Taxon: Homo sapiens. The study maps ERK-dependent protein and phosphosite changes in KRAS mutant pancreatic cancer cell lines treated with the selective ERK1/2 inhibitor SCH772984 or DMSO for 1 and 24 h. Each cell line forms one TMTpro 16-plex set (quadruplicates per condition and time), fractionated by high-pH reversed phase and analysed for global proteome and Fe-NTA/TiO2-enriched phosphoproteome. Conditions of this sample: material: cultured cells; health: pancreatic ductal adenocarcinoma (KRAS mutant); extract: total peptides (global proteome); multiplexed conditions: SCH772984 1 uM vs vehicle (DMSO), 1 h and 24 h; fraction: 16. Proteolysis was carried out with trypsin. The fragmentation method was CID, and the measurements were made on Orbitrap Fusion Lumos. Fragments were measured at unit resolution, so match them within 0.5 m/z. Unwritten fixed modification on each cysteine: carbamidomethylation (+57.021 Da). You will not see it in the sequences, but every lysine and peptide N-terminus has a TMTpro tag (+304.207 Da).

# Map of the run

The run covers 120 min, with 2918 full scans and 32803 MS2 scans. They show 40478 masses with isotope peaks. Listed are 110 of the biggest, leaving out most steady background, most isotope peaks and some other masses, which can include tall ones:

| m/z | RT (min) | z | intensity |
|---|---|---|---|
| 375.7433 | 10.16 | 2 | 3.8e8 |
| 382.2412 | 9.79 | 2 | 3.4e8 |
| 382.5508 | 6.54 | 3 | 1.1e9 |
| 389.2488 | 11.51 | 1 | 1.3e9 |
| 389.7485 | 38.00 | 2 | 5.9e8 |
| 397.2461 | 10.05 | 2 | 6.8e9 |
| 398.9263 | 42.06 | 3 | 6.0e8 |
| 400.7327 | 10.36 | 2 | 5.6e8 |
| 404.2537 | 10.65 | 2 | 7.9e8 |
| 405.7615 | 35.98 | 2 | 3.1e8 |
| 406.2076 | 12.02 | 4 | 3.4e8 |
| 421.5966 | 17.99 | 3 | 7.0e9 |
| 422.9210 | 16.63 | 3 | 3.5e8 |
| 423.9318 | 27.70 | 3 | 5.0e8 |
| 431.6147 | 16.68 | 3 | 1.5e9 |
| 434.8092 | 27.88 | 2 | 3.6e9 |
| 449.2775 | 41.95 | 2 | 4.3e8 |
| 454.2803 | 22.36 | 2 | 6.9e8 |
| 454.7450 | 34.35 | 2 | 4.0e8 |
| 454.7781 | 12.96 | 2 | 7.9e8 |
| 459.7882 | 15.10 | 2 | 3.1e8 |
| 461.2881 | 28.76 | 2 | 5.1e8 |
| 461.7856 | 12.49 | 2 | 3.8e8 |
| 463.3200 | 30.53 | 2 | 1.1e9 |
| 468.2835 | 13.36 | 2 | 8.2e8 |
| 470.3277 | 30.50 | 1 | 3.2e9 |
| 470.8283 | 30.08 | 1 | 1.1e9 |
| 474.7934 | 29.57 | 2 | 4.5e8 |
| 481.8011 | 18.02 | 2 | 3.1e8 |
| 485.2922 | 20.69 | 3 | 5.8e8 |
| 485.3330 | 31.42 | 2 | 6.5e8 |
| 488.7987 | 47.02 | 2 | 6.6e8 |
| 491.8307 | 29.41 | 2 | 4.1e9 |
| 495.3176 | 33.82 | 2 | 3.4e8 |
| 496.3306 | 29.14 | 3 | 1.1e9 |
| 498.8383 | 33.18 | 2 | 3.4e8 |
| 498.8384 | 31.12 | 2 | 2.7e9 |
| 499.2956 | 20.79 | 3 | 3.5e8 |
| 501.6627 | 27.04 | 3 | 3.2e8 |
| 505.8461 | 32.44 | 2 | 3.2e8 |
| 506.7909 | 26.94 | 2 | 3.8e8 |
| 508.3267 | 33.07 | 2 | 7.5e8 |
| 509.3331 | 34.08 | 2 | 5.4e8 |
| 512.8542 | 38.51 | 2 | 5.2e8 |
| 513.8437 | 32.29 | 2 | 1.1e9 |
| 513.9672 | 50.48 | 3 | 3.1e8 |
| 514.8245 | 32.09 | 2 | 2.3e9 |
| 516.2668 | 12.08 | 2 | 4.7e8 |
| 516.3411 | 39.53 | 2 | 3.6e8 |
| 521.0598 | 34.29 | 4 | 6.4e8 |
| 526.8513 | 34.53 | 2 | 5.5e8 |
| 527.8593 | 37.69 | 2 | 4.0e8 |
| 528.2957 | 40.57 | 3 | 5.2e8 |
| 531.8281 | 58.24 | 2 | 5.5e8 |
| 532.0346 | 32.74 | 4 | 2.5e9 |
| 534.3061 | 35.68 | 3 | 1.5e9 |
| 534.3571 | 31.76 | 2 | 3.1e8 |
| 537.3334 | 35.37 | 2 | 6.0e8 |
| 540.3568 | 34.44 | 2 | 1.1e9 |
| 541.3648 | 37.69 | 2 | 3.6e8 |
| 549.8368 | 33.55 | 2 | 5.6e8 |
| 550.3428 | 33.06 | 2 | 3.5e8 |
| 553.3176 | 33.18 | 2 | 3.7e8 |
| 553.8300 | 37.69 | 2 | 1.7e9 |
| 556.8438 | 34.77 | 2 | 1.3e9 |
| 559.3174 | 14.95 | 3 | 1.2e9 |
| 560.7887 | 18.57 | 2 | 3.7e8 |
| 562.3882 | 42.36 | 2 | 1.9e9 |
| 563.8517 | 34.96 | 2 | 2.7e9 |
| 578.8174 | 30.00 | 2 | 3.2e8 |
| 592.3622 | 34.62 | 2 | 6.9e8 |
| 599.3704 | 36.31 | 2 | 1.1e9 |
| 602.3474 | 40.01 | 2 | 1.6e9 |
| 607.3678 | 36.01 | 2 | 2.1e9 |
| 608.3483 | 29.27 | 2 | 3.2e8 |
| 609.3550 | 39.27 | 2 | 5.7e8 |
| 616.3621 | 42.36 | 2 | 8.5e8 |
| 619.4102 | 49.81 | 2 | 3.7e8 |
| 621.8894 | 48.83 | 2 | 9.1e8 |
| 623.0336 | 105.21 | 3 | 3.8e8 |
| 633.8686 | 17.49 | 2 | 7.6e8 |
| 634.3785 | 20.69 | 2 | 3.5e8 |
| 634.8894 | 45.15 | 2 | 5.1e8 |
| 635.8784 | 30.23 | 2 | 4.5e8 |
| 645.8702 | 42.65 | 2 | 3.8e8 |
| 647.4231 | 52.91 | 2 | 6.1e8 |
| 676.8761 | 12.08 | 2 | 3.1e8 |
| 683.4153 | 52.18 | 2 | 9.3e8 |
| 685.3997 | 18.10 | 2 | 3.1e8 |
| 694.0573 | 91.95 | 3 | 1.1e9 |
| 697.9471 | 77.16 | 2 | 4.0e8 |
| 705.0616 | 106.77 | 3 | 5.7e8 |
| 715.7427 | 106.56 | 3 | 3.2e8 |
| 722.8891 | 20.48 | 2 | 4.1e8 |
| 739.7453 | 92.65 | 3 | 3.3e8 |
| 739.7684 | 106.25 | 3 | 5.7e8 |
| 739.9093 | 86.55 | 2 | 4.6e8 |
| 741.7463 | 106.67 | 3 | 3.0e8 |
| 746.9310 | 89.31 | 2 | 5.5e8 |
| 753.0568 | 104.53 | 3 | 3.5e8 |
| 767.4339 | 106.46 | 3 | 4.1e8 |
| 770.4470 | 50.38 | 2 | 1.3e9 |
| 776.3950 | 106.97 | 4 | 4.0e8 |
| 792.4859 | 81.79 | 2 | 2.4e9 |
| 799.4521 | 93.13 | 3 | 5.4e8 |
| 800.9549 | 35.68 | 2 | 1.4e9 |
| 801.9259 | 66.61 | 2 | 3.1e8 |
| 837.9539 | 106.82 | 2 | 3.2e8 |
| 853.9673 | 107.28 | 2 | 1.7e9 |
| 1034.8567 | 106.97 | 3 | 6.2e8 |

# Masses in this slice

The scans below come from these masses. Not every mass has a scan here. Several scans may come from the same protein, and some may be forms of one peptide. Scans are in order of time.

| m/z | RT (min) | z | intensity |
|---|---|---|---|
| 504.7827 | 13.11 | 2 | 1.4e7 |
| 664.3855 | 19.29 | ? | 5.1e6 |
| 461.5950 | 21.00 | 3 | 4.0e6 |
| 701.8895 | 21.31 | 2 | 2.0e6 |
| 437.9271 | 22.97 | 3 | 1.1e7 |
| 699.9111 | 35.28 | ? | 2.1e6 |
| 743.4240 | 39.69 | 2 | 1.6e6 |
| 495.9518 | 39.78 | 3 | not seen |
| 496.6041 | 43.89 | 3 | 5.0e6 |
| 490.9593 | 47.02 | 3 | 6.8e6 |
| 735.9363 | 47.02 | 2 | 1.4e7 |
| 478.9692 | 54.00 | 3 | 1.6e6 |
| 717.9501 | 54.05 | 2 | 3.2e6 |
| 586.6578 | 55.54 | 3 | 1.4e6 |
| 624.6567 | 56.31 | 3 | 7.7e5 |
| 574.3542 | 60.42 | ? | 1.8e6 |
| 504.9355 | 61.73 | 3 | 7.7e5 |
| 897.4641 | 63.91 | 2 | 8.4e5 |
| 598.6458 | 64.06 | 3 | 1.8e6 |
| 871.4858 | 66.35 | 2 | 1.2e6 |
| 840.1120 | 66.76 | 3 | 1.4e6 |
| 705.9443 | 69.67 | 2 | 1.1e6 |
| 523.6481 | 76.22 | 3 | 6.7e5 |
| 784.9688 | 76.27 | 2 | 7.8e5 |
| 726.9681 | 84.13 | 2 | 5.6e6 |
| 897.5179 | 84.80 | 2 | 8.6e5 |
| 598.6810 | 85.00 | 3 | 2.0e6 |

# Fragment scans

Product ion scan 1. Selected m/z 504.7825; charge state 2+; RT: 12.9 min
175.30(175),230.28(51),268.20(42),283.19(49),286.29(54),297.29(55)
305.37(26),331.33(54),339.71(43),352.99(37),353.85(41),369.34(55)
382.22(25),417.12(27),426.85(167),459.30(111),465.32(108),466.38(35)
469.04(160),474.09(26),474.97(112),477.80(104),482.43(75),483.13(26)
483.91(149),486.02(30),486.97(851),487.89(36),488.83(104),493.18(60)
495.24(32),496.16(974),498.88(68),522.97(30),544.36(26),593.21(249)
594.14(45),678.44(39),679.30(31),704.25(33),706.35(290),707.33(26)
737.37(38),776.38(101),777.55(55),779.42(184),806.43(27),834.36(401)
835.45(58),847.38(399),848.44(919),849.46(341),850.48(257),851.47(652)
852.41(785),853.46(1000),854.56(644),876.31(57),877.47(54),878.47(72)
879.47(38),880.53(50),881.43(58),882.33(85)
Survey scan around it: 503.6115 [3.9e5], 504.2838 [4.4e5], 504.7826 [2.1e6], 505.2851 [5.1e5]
Annotation: 175.30 -> y1, 486.97 -> y5, 544.36 -> y6, 465.32 -> b1, 593.21 -> b3, 706.35 -> b4, 834.36 -> b6, 496.16 -> p-H2O++, 466.38 -> b1 13C, 487.89 -> y5 13C, 594.14 -> b3 13C, 707.33 -> b4 13C, 835.45 -> b6 13C
Likeliest peptide: CGALAGR (0.95)
Protein: Isoform 4 of Ribosomal protein S6 kinase-like 1 (RPS6KL1, Q9Y6S9-4)

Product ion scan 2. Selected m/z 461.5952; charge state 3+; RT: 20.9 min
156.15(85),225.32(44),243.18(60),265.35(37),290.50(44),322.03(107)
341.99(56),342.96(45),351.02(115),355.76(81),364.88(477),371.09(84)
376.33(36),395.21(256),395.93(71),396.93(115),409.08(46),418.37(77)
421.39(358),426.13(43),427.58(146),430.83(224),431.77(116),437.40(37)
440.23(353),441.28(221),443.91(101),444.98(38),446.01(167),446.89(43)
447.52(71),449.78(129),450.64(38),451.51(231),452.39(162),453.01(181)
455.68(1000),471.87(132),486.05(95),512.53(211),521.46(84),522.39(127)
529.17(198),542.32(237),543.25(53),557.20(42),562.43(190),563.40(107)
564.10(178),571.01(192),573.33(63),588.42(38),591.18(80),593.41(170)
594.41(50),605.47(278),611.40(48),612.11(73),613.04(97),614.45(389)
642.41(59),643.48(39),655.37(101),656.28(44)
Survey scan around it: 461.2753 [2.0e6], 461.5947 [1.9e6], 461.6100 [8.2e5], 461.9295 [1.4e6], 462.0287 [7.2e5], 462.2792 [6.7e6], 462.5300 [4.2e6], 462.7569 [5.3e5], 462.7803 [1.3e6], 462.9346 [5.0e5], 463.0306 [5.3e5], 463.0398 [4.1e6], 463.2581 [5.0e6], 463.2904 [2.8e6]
Annotation: 156.15 -> y1, 243.18 -> y2, 542.32 -> y5, 655.37 -> y6, 396.93 -> y7++, 364.88 -> b4++, 421.39 -> b5++, 471.87 -> b6++, 521.46 -> b7++, 571.01 -> b8++, 614.45 -> b9++, 573.33 -> b3-H2O, 455.68 -> p-H2O+++, 543.25 -> y5 13C, 656.28 -> y6 13C
Likeliest peptide: QGTHITVVSH (0.99)
Protein: Pyruvate dehydrogenase E1 component subunit beta, mitochondrial (PDHB, P11177)

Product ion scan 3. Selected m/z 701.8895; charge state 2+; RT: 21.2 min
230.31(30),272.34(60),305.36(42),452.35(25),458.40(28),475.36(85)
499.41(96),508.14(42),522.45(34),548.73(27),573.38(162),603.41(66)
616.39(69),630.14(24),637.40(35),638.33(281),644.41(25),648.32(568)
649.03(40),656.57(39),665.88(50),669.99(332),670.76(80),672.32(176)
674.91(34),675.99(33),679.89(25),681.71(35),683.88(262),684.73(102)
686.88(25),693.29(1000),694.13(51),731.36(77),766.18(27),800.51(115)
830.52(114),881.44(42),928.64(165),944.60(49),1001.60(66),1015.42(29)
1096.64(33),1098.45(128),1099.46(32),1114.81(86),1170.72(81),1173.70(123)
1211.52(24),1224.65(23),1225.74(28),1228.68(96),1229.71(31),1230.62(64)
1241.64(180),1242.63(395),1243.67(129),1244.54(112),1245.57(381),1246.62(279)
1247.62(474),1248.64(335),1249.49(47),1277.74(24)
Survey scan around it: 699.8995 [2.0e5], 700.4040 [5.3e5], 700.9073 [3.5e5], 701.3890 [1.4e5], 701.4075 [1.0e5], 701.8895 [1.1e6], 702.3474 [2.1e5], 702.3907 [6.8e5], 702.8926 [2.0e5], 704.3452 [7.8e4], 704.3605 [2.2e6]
Annotation: 475.36 -> y4, 603.41 -> y5, 731.36 -> y6, 830.52 -> y7, 944.60 -> y8, 1001.60 -> y9, 573.38 -> b3, 672.32 -> b4, 800.51 -> b5, 928.64 -> b6, 1114.81 -> b8, 1228.68 -> b9, 1096.64 -> b8-H2O, 644.41 -> a4, 693.29 -> p-H2O++, 1229.71 -> b9 13C
Likeliest peptide: PGNVQQSVNR (0.99)
Protein: Serine/threonine-protein kinase LATS1 (LATS1, O95835)

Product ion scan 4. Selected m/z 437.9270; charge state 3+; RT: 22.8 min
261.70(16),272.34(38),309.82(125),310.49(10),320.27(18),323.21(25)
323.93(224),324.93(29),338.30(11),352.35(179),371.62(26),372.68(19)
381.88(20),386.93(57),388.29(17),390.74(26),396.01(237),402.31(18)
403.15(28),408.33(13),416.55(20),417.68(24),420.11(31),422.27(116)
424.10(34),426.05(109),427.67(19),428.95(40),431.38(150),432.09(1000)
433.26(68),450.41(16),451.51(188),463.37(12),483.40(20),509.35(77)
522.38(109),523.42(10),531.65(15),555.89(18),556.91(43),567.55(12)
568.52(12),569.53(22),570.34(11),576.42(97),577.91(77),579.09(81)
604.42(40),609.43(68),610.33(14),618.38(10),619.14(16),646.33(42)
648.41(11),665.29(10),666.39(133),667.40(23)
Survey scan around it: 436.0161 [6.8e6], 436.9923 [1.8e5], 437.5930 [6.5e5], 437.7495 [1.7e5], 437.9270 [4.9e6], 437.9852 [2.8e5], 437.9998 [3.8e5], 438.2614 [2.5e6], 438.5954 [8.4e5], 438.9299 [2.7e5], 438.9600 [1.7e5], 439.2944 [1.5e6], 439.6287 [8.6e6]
Annotation: 522.38 -> y2, 609.43 -> y3, 666.39 -> y4, 509.35 -> b2, 646.33 -> b3, 323.93 -> b3++, 352.35 -> b4++, 396.01 -> b5++, 432.09 -> p-H2O+++, 523.42 -> y2 13C, 610.33 -> y3 13C, 667.40 -> y4 13C
Likeliest peptide: FGHGSAK (0.98)
Protein: ATP-binding cassette sub-family F member 2 (ABCF2, Q9UG63)

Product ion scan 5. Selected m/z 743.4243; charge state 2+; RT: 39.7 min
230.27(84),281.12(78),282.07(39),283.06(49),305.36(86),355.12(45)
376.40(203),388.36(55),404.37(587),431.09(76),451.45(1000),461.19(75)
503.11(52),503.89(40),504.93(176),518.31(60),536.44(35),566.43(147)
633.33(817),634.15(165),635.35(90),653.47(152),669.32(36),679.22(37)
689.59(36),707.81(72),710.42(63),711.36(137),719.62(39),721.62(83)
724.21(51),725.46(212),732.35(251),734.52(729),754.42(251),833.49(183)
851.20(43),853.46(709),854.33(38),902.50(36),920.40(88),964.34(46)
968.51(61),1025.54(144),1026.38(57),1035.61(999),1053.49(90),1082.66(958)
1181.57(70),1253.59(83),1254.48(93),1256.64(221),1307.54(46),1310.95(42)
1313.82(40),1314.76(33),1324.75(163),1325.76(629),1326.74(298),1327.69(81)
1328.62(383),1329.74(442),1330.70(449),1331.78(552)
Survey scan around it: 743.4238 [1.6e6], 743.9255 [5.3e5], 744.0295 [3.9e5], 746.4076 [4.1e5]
Annotation: 451.45 -> y1, 566.43 -> y2, 653.47 -> y3, 754.42 -> y4, 853.46 -> y5, 968.51 -> y6, 1025.54 -> y7, 1082.66 -> y8, 404.37 -> b1, 518.31 -> b3, 633.33 -> b4, 732.35 -> b5, 833.49 -> b6, 1035.61 -> b8, 902.50 -> b7-H2O, 376.40 -> a1, 734.52 -> p-H2O++, 634.15 -> b4 13C, 854.33 -> y5 13C, 1026.38 -> y7 13C
Likeliest peptide: VGGDVTSDK (0.99)
Protein: Leucine--tRNA ligase, mitochondrial (LARS2, Q15031)

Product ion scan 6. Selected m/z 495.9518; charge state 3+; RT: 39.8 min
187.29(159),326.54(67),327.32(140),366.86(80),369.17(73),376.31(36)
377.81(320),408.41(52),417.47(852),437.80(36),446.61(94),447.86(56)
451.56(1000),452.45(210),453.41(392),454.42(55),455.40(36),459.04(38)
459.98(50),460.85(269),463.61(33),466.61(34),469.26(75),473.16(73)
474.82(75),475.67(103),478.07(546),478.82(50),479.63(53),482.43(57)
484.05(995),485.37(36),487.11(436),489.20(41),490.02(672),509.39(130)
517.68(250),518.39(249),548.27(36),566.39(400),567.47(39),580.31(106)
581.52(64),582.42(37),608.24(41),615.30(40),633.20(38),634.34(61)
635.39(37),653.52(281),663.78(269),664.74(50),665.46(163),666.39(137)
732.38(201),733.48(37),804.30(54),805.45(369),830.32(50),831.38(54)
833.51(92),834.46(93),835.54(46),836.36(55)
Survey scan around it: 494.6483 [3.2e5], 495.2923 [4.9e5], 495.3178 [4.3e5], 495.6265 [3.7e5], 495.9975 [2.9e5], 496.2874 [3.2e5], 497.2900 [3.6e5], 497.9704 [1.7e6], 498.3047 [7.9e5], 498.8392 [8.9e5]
The same neutral mass as scan 5, at another charge and at about the same time. The peaks in common include scan 5's b5, b6, y1, y2 and y3.
Annotation: 451.56 -> y1, 566.39 -> y2, 653.52 -> y3, 327.32 -> y3++, 377.81 -> y4++, 732.38 -> b5, 366.86 -> b5++, 833.51 -> b6, 417.47 -> b6++, 460.85 -> b7++, 509.39 -> b8-H2O++, 376.31 -> a1, 518.39 -> b3 or b8++, 490.02 -> p-H2O+++, 452.45 -> y1 13C, 567.47 -> y2 13C, 733.48 -> b5 13C
Likeliest peptide: VGGDVTSDK (0.98)
Protein: Leucine--tRNA ligase, mitochondrial (LARS2, Q15031)

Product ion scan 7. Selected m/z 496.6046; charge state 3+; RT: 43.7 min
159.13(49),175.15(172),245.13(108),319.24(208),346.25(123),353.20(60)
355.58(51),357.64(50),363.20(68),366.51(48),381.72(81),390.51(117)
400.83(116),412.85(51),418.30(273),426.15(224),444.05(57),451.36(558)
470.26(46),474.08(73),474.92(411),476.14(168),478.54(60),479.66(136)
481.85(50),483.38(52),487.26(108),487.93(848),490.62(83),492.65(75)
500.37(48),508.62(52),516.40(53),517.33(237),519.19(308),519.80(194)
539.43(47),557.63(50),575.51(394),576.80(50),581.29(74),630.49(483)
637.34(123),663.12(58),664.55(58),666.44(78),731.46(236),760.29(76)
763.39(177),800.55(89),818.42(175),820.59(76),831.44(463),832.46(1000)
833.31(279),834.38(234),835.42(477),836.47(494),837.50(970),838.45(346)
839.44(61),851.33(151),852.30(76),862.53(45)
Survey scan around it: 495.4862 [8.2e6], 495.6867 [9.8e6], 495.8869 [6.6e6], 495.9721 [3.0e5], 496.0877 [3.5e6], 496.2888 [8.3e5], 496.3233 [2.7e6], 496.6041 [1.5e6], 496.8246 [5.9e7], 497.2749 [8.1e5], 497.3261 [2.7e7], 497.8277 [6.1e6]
Annotation: 451.36 -> y1, 637.34 -> y3, 319.24 -> y3++, 836.47 -> y5, 581.29 -> b2, 390.51 -> b4++, 851.33 -> b5, 426.15 -> b5++, 519.19 -> b7++, 381.72 -> b4-H2O++, 852.30 -> b5 13C
Likeliest peptide: EM[Oxidation]AQAEGK (0.45)
Protein: WD repeat-containing protein 87 (WDR87, Q6ZQQ6), if the peptide is right

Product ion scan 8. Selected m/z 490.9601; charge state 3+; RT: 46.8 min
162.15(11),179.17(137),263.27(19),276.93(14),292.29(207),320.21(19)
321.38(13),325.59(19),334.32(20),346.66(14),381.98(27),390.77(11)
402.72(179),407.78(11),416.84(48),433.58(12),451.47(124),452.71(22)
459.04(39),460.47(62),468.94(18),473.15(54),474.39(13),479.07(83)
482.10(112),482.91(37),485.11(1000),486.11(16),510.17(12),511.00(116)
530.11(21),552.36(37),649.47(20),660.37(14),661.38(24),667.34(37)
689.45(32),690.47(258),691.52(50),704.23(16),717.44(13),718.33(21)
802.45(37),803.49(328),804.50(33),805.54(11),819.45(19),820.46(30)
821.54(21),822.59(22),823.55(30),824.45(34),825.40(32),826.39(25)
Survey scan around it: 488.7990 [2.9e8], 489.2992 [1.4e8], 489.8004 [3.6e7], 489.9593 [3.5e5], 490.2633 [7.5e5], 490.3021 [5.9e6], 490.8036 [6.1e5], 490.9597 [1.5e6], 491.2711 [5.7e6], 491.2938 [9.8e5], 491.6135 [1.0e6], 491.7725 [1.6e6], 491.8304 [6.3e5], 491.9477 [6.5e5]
Annotation: 552.36 -> y2, 667.34 -> y3, 334.32 -> y3++, 402.72 -> b5++, 460.47 -> b6++, 511.00 -> b7++, 649.47 -> y3-H2O, 451.47 -> y1 or b6-H2O++, 485.11 -> p-H2O+++
Likeliest peptide: TGEVLDTK (0.90)
Protein: Protein FAM3C (FAM3C, Q92520)

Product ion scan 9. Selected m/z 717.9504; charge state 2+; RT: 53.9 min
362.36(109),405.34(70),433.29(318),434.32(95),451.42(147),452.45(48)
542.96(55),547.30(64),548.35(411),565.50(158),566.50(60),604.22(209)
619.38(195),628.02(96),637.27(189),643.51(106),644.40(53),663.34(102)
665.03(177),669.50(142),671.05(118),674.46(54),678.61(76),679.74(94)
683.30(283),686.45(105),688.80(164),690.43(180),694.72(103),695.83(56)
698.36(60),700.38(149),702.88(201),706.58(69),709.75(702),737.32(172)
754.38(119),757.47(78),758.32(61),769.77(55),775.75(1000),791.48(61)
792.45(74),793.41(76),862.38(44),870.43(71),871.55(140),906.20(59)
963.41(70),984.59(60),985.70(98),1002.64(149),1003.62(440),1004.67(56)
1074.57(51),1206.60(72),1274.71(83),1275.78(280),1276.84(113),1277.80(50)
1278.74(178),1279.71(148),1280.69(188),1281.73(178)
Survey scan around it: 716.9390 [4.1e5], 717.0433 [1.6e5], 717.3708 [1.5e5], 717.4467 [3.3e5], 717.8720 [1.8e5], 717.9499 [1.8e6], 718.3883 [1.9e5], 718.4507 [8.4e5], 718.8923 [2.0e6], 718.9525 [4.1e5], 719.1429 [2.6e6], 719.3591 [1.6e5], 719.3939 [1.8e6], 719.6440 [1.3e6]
Annotation: 451.42 -> y1, 565.50 -> y2, 678.61 -> y3, 792.45 -> y4, 1002.64 -> y6, 362.36 -> b1, 433.29 -> b2, 643.51 -> b4, 757.47 -> b5, 870.43 -> b6, 984.59 -> b7, 547.30 -> y2-H2O, 548.35 -> y2-NH3, 985.70 -> y6-NH3, 405.34 -> a2, 434.32 -> b2 13C, 452.45 -> y1 13C, 566.50 -> y2 13C, 644.40 -> b4 13C
Likeliest peptide: GAPLNINK (0.99)
Protein: TBC1 domain family member 5 (TBC1D5, Q92609)

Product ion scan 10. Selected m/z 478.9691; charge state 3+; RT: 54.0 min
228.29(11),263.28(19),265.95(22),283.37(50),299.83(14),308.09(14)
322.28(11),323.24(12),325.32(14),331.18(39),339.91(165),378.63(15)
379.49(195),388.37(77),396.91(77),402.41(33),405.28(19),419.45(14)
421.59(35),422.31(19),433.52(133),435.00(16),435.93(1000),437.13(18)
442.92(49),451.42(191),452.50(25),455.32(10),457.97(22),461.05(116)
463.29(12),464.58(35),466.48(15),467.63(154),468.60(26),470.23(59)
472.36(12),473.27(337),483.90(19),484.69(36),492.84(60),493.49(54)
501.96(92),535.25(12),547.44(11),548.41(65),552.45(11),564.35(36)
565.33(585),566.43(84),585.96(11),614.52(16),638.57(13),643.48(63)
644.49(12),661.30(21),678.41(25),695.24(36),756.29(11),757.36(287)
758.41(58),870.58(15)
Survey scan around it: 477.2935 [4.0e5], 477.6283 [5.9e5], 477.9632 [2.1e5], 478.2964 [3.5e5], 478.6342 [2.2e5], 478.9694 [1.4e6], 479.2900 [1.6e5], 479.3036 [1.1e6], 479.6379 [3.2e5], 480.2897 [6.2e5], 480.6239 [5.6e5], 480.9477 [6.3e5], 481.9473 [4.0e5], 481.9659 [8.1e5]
Same neutral mass as scan 9, at another charge and at about the same time. The peaks in common include that scan's b4, b5, y1, y2 and y3.
Annotation: 451.42 -> y1, 565.33 -> y2, 283.37 -> y2++, 678.41 -> y3, 339.91 -> y3++, 396.91 -> y4++, 501.96 -> y6++, 643.48 -> b4, 757.36 -> b5, 379.49 -> b5++, 435.93 -> b6++, 548.41 -> y2-NH3, 433.52 -> b2 or y1-H2O, 473.27 -> p-H2O+++, 452.50 -> y1 13C, 566.43 -> y2 13C, 644.49 -> b4 13C, 758.41 -> b5 13C
Likeliest peptide: GAPLNINK (0.99)
Protein: TBC1 domain family member 5 (TBC1D5, Q92609)

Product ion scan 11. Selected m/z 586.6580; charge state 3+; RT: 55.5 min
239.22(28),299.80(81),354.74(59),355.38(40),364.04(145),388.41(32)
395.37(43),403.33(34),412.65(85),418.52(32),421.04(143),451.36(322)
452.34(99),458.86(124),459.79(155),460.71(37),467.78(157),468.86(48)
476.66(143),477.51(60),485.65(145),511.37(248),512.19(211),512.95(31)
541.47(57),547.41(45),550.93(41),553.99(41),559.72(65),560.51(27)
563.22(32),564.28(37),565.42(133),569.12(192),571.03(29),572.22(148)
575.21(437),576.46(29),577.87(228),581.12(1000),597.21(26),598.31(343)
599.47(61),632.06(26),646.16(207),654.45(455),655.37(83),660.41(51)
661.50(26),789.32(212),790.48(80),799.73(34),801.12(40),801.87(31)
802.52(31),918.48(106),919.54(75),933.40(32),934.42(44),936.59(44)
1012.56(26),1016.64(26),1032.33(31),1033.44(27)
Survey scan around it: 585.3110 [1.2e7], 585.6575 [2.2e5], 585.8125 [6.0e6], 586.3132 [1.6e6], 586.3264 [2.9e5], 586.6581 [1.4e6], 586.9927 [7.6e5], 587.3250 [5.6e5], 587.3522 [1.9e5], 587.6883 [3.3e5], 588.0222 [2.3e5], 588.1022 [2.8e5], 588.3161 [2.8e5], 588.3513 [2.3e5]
Annotation: 451.36 -> y1, 598.31 -> y2, 299.80 -> y2++, 421.04 -> y4++, 485.65 -> y5++, 547.41 -> b2, 660.41 -> b3, 789.32 -> b4, 395.37 -> b4++, 918.48 -> b5, 459.79 -> b5++, 654.45 -> b8++, 452.34 -> y1 13C, 599.47 -> y2 13C, 661.50 -> b3 13C, 790.48 -> b4 13C, 919.54 -> b5 13C
Likeliest peptide: LELEENQM[Oxidation]K (0.99)
Protein: ATP-binding cassette sub-family F member 2 (ABCF2, Q9UG63)

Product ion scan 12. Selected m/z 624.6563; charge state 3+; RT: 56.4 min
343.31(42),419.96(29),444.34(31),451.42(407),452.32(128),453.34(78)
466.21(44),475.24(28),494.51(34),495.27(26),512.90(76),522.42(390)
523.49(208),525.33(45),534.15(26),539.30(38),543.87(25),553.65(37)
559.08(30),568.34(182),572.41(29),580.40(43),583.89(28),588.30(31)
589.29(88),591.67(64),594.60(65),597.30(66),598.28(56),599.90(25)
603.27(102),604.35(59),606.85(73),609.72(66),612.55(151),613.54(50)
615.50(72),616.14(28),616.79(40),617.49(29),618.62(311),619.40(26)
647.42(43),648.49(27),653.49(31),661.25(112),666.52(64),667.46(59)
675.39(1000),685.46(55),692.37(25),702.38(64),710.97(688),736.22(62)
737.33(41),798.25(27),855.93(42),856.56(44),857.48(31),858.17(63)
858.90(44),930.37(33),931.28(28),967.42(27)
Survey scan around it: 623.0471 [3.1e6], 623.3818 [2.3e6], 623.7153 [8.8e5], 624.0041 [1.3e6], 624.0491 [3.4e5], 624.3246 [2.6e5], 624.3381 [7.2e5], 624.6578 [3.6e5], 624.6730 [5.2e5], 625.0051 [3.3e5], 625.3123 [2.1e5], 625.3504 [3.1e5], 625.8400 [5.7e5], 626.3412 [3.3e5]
Annotation: no assignments
Likeliest peptide: not identified

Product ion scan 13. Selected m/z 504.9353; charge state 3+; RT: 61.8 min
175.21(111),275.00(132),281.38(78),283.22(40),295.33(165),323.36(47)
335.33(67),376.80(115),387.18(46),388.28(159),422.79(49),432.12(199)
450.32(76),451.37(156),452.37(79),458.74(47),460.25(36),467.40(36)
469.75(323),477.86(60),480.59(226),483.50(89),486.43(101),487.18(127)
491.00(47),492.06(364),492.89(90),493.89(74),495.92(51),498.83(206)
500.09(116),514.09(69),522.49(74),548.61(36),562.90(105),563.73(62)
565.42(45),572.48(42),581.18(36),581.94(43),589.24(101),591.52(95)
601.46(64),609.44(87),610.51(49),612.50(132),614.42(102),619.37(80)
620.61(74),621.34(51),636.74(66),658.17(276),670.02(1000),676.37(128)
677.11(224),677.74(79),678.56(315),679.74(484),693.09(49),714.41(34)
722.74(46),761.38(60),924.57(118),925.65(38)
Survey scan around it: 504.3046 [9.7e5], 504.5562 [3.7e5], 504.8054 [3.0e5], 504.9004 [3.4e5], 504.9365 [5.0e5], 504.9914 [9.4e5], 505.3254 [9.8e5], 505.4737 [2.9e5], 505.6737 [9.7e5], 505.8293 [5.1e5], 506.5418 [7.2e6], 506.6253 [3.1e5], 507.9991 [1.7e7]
Annotation: 175.21 -> y1, 486.43 -> y4, 614.42 -> y5, 761.38 -> y6, 924.57 -> y7, 295.33 -> b2++, 376.80 -> b3++, 450.32 -> b4++, 612.50 -> b7++, 670.02 -> b8++, 925.65 -> y7 13C
Likeliest peptide: FHYFQVPDR (0.99)
Protein: N-acetyl-D-glucosamine kinase (NAGK, Q9UJ70)

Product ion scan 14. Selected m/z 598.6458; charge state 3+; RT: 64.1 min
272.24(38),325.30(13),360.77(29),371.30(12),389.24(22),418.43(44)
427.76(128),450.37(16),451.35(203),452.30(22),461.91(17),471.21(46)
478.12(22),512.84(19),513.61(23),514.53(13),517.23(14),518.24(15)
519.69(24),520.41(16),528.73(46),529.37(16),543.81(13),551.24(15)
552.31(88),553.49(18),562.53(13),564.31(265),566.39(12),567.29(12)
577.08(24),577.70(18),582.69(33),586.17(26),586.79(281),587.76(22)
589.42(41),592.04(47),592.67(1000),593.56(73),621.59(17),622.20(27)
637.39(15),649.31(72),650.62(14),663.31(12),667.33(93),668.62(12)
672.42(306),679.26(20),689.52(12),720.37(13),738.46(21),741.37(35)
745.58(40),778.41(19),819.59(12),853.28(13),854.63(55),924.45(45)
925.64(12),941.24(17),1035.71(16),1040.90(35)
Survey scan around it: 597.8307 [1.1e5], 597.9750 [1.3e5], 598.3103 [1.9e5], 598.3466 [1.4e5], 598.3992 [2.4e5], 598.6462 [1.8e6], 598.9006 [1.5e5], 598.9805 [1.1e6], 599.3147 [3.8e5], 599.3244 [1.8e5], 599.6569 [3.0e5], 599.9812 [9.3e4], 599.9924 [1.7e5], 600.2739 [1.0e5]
Annotation: 451.35 -> y1, 552.31 -> y2, 667.33 -> y3, 738.46 -> y4, 592.04 -> y8++, 741.37 -> b3, 854.63 -> b4, 528.73 -> b6++, 564.31 -> b7++, 672.42 -> b9++, 649.31 -> y3-H2O, 592.67 -> p-H2O+++, 452.30 -> y1 13C, 553.49 -> y2 13C
Likeliest peptide: CFEISDADTK (0.99)
Protein: Serine/threonine-protein kinase PLK1 (PLK1, P53350)

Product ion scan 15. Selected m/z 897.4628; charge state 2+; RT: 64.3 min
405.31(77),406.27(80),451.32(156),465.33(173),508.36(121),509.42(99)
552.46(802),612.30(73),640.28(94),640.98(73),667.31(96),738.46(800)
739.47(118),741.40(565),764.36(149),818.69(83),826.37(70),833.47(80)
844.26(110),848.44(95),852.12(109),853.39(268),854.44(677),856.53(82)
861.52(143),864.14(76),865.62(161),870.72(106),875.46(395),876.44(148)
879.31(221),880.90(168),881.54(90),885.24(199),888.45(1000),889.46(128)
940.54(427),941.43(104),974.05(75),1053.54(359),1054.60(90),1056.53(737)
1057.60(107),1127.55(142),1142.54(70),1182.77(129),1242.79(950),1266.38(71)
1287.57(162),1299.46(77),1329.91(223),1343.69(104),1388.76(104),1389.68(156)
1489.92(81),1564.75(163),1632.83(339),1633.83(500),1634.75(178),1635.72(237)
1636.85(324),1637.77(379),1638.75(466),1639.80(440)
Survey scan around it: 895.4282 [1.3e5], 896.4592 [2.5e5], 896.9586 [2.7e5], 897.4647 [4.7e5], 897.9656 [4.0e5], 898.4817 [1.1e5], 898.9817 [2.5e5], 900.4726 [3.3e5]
Same neutral mass as scan 14, in a different charge state and at about the same time. The peaks in common include that scan's b3, b4, y1, y2, y3 and y4.
Annotation: 451.32 -> y1, 552.46 -> y2, 667.31 -> y3, 738.46 -> y4, 853.39 -> y5, 940.54 -> y6, 1053.54 -> y7, 1182.77 -> y8, 1329.91 -> y9, 465.33 -> b1, 612.30 -> b2, 741.40 -> b3, 854.44 -> b4, 1056.53 -> b6, 1127.55 -> b7, 1242.79 -> b8, 1343.69 -> b9, 826.37 -> a4, 888.45 -> p-H2O++, 739.47 -> y4 13C, 1054.60 -> y7 13C, 1057.60 -> b6 13C
Likeliest peptide: CFEISDADTK (0.99)
Protein: Serine/threonine-protein kinase PLK1 (PLK1, P53350)

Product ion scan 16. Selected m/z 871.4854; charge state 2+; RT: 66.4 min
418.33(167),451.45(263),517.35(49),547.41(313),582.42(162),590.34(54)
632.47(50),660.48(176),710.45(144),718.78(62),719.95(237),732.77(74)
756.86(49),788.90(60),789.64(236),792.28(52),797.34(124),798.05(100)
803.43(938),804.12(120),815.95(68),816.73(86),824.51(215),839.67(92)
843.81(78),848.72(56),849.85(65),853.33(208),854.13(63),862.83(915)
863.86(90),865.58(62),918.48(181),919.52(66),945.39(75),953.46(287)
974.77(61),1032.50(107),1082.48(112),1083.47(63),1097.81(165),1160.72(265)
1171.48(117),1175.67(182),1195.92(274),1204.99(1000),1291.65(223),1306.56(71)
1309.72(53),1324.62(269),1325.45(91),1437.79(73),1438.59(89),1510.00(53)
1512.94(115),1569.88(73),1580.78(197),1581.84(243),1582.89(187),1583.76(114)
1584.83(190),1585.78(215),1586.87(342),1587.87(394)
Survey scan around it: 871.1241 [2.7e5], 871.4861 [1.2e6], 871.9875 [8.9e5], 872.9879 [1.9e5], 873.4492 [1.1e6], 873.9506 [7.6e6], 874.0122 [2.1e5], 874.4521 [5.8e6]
Against scan 11, this peptide measures about 16.00 Da lighter. Recurring here: scan 11's b2, b3, b4, b5 and y1. Moved by the same mass: scan 11's y2 to 582.42.
Annotation: 451.45 -> y1, 582.42 -> y2, 710.45 -> y3, 824.51 -> y4, 953.46 -> y5, 1082.48 -> y6, 1195.92 -> y7, 1324.62 -> y8, 418.33 -> b1, 547.41 -> b2, 660.48 -> b3, 789.64 -> b4, 918.48 -> b5, 1032.50 -> b6, 1160.72 -> b7, 1291.65 -> b8, 1306.56 -> y8-H2O, 632.47 -> a3, 862.83 -> p-H2O++, 919.52 -> b5 13C, 1083.47 -> y6 13C, 1325.45 -> y8 13C
Likeliest peptide: LELEENQMK (0.99)
Protein: ATP-binding cassette sub-family F member 2 (ABCF2, Q9UG63)

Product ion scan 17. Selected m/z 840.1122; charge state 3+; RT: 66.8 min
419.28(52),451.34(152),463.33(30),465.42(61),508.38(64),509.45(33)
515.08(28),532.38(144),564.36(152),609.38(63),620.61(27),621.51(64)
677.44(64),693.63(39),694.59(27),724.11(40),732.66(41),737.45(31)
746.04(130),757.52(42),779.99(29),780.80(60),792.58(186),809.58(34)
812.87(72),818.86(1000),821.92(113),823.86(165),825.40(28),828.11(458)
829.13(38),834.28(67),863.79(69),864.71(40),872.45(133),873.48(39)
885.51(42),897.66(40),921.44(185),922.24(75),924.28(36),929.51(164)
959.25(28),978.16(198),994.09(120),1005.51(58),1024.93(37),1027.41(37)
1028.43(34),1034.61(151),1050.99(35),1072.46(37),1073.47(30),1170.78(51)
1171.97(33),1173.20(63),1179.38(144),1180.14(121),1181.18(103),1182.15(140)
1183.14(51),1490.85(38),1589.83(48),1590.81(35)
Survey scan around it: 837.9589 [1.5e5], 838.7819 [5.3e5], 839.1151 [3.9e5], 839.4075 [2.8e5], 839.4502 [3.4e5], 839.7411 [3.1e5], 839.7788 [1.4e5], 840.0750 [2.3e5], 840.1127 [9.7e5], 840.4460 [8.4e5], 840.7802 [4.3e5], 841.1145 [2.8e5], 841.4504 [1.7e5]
Annotation: 451.34 -> y1, 564.36 -> y2, 677.44 -> y3, 792.58 -> y4, 929.51 -> y5, 465.42 -> y5++, 823.86 -> y11++, 994.09 -> y14++, 419.28 -> b1, 532.38 -> b2, 757.52 -> b4, 872.45 -> b5, 746.04 -> b10++, 1589.83 -> b11, 863.79 -> b12++, 921.44 -> b13++, 978.16 -> b14++, 1034.61 -> b15++, 873.48 -> b5 13C, 1590.81 -> b11 13C
Likeliest peptide: NLPQDSNCQEVHDLLK (0.99)
Protein: Ribonucleoprotein PTB-binding 2 (RAVER2, Q9HCJ3)

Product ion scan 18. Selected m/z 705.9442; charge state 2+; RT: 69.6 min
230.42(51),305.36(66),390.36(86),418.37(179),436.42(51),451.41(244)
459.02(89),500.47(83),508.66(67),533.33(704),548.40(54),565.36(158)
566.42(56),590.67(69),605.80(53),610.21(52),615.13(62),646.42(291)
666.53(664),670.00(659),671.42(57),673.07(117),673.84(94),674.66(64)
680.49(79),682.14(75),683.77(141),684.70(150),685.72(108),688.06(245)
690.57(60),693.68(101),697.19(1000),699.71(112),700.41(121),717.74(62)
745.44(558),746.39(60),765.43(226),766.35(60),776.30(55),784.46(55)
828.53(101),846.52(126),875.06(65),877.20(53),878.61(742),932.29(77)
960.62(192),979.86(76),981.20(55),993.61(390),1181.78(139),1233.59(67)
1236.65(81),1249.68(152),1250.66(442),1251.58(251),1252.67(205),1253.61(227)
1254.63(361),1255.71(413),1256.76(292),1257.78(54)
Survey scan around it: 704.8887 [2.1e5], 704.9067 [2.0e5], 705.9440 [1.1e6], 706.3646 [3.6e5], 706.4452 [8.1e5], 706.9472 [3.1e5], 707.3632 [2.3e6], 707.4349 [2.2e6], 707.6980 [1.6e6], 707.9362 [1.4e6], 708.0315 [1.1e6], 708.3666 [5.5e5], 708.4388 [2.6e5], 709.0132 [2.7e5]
Annotation: 451.41 -> y1, 565.36 -> y2, 666.53 -> y3, 765.43 -> y4, 878.61 -> y5, 993.61 -> y6, 418.37 -> b1, 533.33 -> b2, 646.42 -> b3, 745.44 -> b4, 846.52 -> b5, 960.62 -> b6, 548.40 -> y2-NH3, 828.53 -> b5-H2O, 390.36 -> a1, 697.19 -> p-H2O++, 566.42 -> y2 13C, 746.39 -> b4 13C, 766.35 -> y4 13C
Likeliest peptide: LDLVTNK (0.99)
Protein: Protein BANP (BANP, Q8N9N5)

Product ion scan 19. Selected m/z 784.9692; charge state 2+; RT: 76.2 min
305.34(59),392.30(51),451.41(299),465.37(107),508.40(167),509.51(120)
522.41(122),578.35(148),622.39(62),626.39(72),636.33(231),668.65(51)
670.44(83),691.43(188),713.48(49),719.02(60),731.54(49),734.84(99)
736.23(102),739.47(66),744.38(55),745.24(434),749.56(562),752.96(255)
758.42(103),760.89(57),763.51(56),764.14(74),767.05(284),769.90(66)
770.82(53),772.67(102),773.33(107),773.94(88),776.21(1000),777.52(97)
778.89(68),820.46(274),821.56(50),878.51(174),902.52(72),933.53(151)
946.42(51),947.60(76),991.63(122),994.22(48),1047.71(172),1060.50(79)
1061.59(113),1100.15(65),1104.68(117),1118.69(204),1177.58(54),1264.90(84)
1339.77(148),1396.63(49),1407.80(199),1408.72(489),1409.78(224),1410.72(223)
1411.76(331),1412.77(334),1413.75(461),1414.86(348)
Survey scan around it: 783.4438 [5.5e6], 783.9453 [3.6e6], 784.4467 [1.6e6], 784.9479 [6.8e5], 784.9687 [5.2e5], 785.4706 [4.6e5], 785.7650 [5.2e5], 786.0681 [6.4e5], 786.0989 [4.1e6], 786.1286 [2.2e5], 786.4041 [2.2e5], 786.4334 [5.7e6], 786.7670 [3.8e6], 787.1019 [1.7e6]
Annotation: 451.41 -> y1, 522.41 -> y2, 636.33 -> y3, 749.56 -> y4, 878.51 -> y5, 991.63 -> y6, 1104.68 -> y7, 465.37 -> b1, 578.35 -> b2, 691.43 -> b3, 820.46 -> b4, 933.53 -> b5, 1047.71 -> b6, 1118.69 -> b7, 731.54 -> y4-H2O, 776.21 -> p-H2O++, 821.56 -> b4 13C
Likeliest peptide: CLLELNAK (0.99)
Protein: Ubiquitin carboxyl-terminal hydrolase 28 (USP28, Q96RU2)

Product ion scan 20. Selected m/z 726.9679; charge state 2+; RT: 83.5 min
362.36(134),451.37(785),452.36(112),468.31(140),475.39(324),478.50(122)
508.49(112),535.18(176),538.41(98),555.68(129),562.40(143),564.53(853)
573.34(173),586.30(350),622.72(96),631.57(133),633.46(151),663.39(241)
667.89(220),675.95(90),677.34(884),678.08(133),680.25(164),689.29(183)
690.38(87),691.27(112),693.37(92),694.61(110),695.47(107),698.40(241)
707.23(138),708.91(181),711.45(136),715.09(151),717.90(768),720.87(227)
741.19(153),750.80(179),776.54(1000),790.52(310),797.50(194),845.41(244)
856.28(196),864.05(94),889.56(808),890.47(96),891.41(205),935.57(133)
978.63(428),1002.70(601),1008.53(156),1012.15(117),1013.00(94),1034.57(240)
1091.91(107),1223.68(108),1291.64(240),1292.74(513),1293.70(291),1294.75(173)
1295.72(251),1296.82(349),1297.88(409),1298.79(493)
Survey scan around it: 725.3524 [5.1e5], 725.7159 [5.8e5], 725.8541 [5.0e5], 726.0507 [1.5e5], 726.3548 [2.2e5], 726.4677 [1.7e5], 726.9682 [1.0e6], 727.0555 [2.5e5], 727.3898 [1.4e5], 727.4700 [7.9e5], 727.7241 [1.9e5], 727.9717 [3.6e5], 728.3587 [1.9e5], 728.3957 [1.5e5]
Annotation: 451.37 -> y1, 564.53 -> y2, 663.39 -> y3, 776.54 -> y4, 978.63 -> y6, 362.36 -> b1, 475.39 -> b2, 562.40 -> b3, 677.34 -> b4, 790.52 -> b5, 889.56 -> b6, 1002.70 -> b7, 717.90 -> p-H2O++, 452.36 -> y1 13C, 890.47 -> b6 13C
Likeliest peptide: GISDLVLK (0.99)
Protein: ATP-binding cassette sub-family D member 3 (ABCD3, P28288)

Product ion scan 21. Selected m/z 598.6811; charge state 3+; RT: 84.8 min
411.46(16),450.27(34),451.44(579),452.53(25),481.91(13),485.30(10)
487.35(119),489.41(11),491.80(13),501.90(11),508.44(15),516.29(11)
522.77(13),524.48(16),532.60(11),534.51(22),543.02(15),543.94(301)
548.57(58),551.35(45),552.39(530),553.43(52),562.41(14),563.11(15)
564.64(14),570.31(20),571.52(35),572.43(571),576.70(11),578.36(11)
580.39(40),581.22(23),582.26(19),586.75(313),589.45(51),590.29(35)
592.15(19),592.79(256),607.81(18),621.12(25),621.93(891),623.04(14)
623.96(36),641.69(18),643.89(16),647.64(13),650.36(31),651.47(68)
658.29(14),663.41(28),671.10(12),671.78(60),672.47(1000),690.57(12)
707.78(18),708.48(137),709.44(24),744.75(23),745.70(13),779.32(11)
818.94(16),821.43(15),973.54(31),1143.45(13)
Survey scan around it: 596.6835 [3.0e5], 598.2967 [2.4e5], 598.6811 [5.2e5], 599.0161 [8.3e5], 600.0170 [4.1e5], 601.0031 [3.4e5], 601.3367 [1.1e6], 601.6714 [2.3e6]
Annotation: 451.44 -> y1, 552.39 -> y2, 651.47 -> y3, 708.48 -> y4, 973.54 -> b5, 487.35 -> b5++, 543.94 -> b6++, 572.43 -> b7++, 621.93 -> b8++, 672.47 -> b9++, 663.41 -> b9-H2O++, 592.79 -> p-H2O+++, 452.53 -> y1 13C, 553.43 -> y2 13C, 709.44 -> y4 13C
Likeliest peptide: NYYEVLGVTK (0.99)
Protein: DnaJ homolog subfamily B member 14 (DNAJB14, Q8TBM8)

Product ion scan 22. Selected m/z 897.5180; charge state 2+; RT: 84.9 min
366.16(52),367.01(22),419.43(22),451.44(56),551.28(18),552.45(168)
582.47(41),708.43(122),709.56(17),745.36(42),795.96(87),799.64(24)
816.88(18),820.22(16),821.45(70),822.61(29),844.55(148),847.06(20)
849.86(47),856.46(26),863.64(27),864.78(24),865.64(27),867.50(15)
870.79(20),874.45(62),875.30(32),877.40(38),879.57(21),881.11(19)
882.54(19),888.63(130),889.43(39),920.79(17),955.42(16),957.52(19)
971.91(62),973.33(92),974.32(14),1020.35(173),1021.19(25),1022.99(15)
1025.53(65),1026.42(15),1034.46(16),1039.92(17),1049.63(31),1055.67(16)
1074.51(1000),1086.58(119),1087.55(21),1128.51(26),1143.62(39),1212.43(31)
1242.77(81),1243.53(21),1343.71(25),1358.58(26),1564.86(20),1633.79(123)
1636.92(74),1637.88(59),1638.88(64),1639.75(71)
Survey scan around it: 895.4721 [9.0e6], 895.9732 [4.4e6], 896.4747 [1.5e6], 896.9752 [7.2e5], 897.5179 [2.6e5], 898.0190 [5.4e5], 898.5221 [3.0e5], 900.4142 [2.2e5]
Same neutral mass as scan 21, in a different charge state and at about the same time. Shared peaks include that scan's b5, y1, y2 and y4.
Annotation: 451.44 -> y1, 552.45 -> y2, 708.43 -> y4, 821.45 -> y5, 1049.63 -> y7, 419.43 -> b1, 582.47 -> b2, 745.36 -> b3, 874.45 -> b4, 973.33 -> b5, 1086.58 -> b6, 1143.62 -> b7, 1242.77 -> b8, 1343.71 -> b9, 856.46 -> b4-H2O, 888.63 -> p-H2O++, 709.56 -> y4 13C, 822.61 -> y5 13C, 875.30 -> b4 13C, 974.32 -> b5 13C, 1087.55 -> b6 13C
Likeliest peptide: NYYEVLGVTK (0.99)
Protein: DnaJ homolog subfamily B member 14 (DNAJB14, Q8TBM8)

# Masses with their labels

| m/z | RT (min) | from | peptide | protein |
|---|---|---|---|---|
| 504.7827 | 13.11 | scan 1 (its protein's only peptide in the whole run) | CGALAGR | RPS6KL1 (rests on one peptide) |
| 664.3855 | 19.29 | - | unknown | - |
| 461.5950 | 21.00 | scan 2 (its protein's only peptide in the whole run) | QGTHITVVSH | PDHB (rests on one peptide) |
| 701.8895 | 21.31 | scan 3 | PGNVQQSVNR | LATS1 |
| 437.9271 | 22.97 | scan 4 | FGHGSAK | ABCF2 |
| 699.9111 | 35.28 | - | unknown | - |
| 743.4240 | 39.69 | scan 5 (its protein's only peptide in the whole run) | VGGDVTSDK | LARS2 (rests on one peptide) |
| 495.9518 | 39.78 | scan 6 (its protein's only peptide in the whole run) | VGGDVTSDK | LARS2 (rests on one peptide) |
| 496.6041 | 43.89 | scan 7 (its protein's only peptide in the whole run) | EM[Oxidation]AQAEGK (only a guess) | WDR87, if the peptide is right (rests on one peptide) |
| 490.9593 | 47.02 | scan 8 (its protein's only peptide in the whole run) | TGEVLDTK | FAM3C (rests on one peptide) |
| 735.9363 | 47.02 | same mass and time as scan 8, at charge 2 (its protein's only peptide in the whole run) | TGEVLDTK | FAM3C (rests on one peptide) |
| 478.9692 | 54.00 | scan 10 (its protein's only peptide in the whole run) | GAPLNINK | TBC1D5 (rests on one peptide) |
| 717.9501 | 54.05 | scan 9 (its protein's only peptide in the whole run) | GAPLNINK | TBC1D5 (rests on one peptide) |
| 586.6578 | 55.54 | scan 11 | LELEENQM[Oxidation]K | ABCF2 |
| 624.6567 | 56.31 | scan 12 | unknown | - |
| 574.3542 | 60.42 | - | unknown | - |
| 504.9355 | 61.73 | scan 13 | FHYFQVPDR | NAGK |
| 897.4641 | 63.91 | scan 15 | CFEISDADTK | PLK1 |
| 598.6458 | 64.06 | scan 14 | CFEISDADTK | PLK1 |
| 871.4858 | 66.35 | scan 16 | LELEENQMK | ABCF2 |
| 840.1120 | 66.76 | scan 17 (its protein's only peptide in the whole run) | NLPQDSNCQEVHDLLK | RAVER2 (rests on one peptide) |
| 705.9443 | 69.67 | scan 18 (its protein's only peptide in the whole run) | LDLVTNK | BANP (rests on one peptide) |
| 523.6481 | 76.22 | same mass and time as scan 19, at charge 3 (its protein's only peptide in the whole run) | CLLELNAK | USP28 (rests on one peptide) |
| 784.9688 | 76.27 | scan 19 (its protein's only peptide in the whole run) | CLLELNAK | USP28 (rests on one peptide) |
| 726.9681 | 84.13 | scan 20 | GISDLVLK | ABCD3 |
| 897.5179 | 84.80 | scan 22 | NYYEVLGVTK | DNAJB14 |
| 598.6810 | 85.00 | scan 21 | NYYEVLGVTK | DNAJB14 |

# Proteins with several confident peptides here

- Scans 4, 11 and 16: 2 peptides of ATP-binding cassette sub-family F member 2 (ABCF2, Q9UG63). These scans cover residues 318-326 and 345-351 of its 623 residues.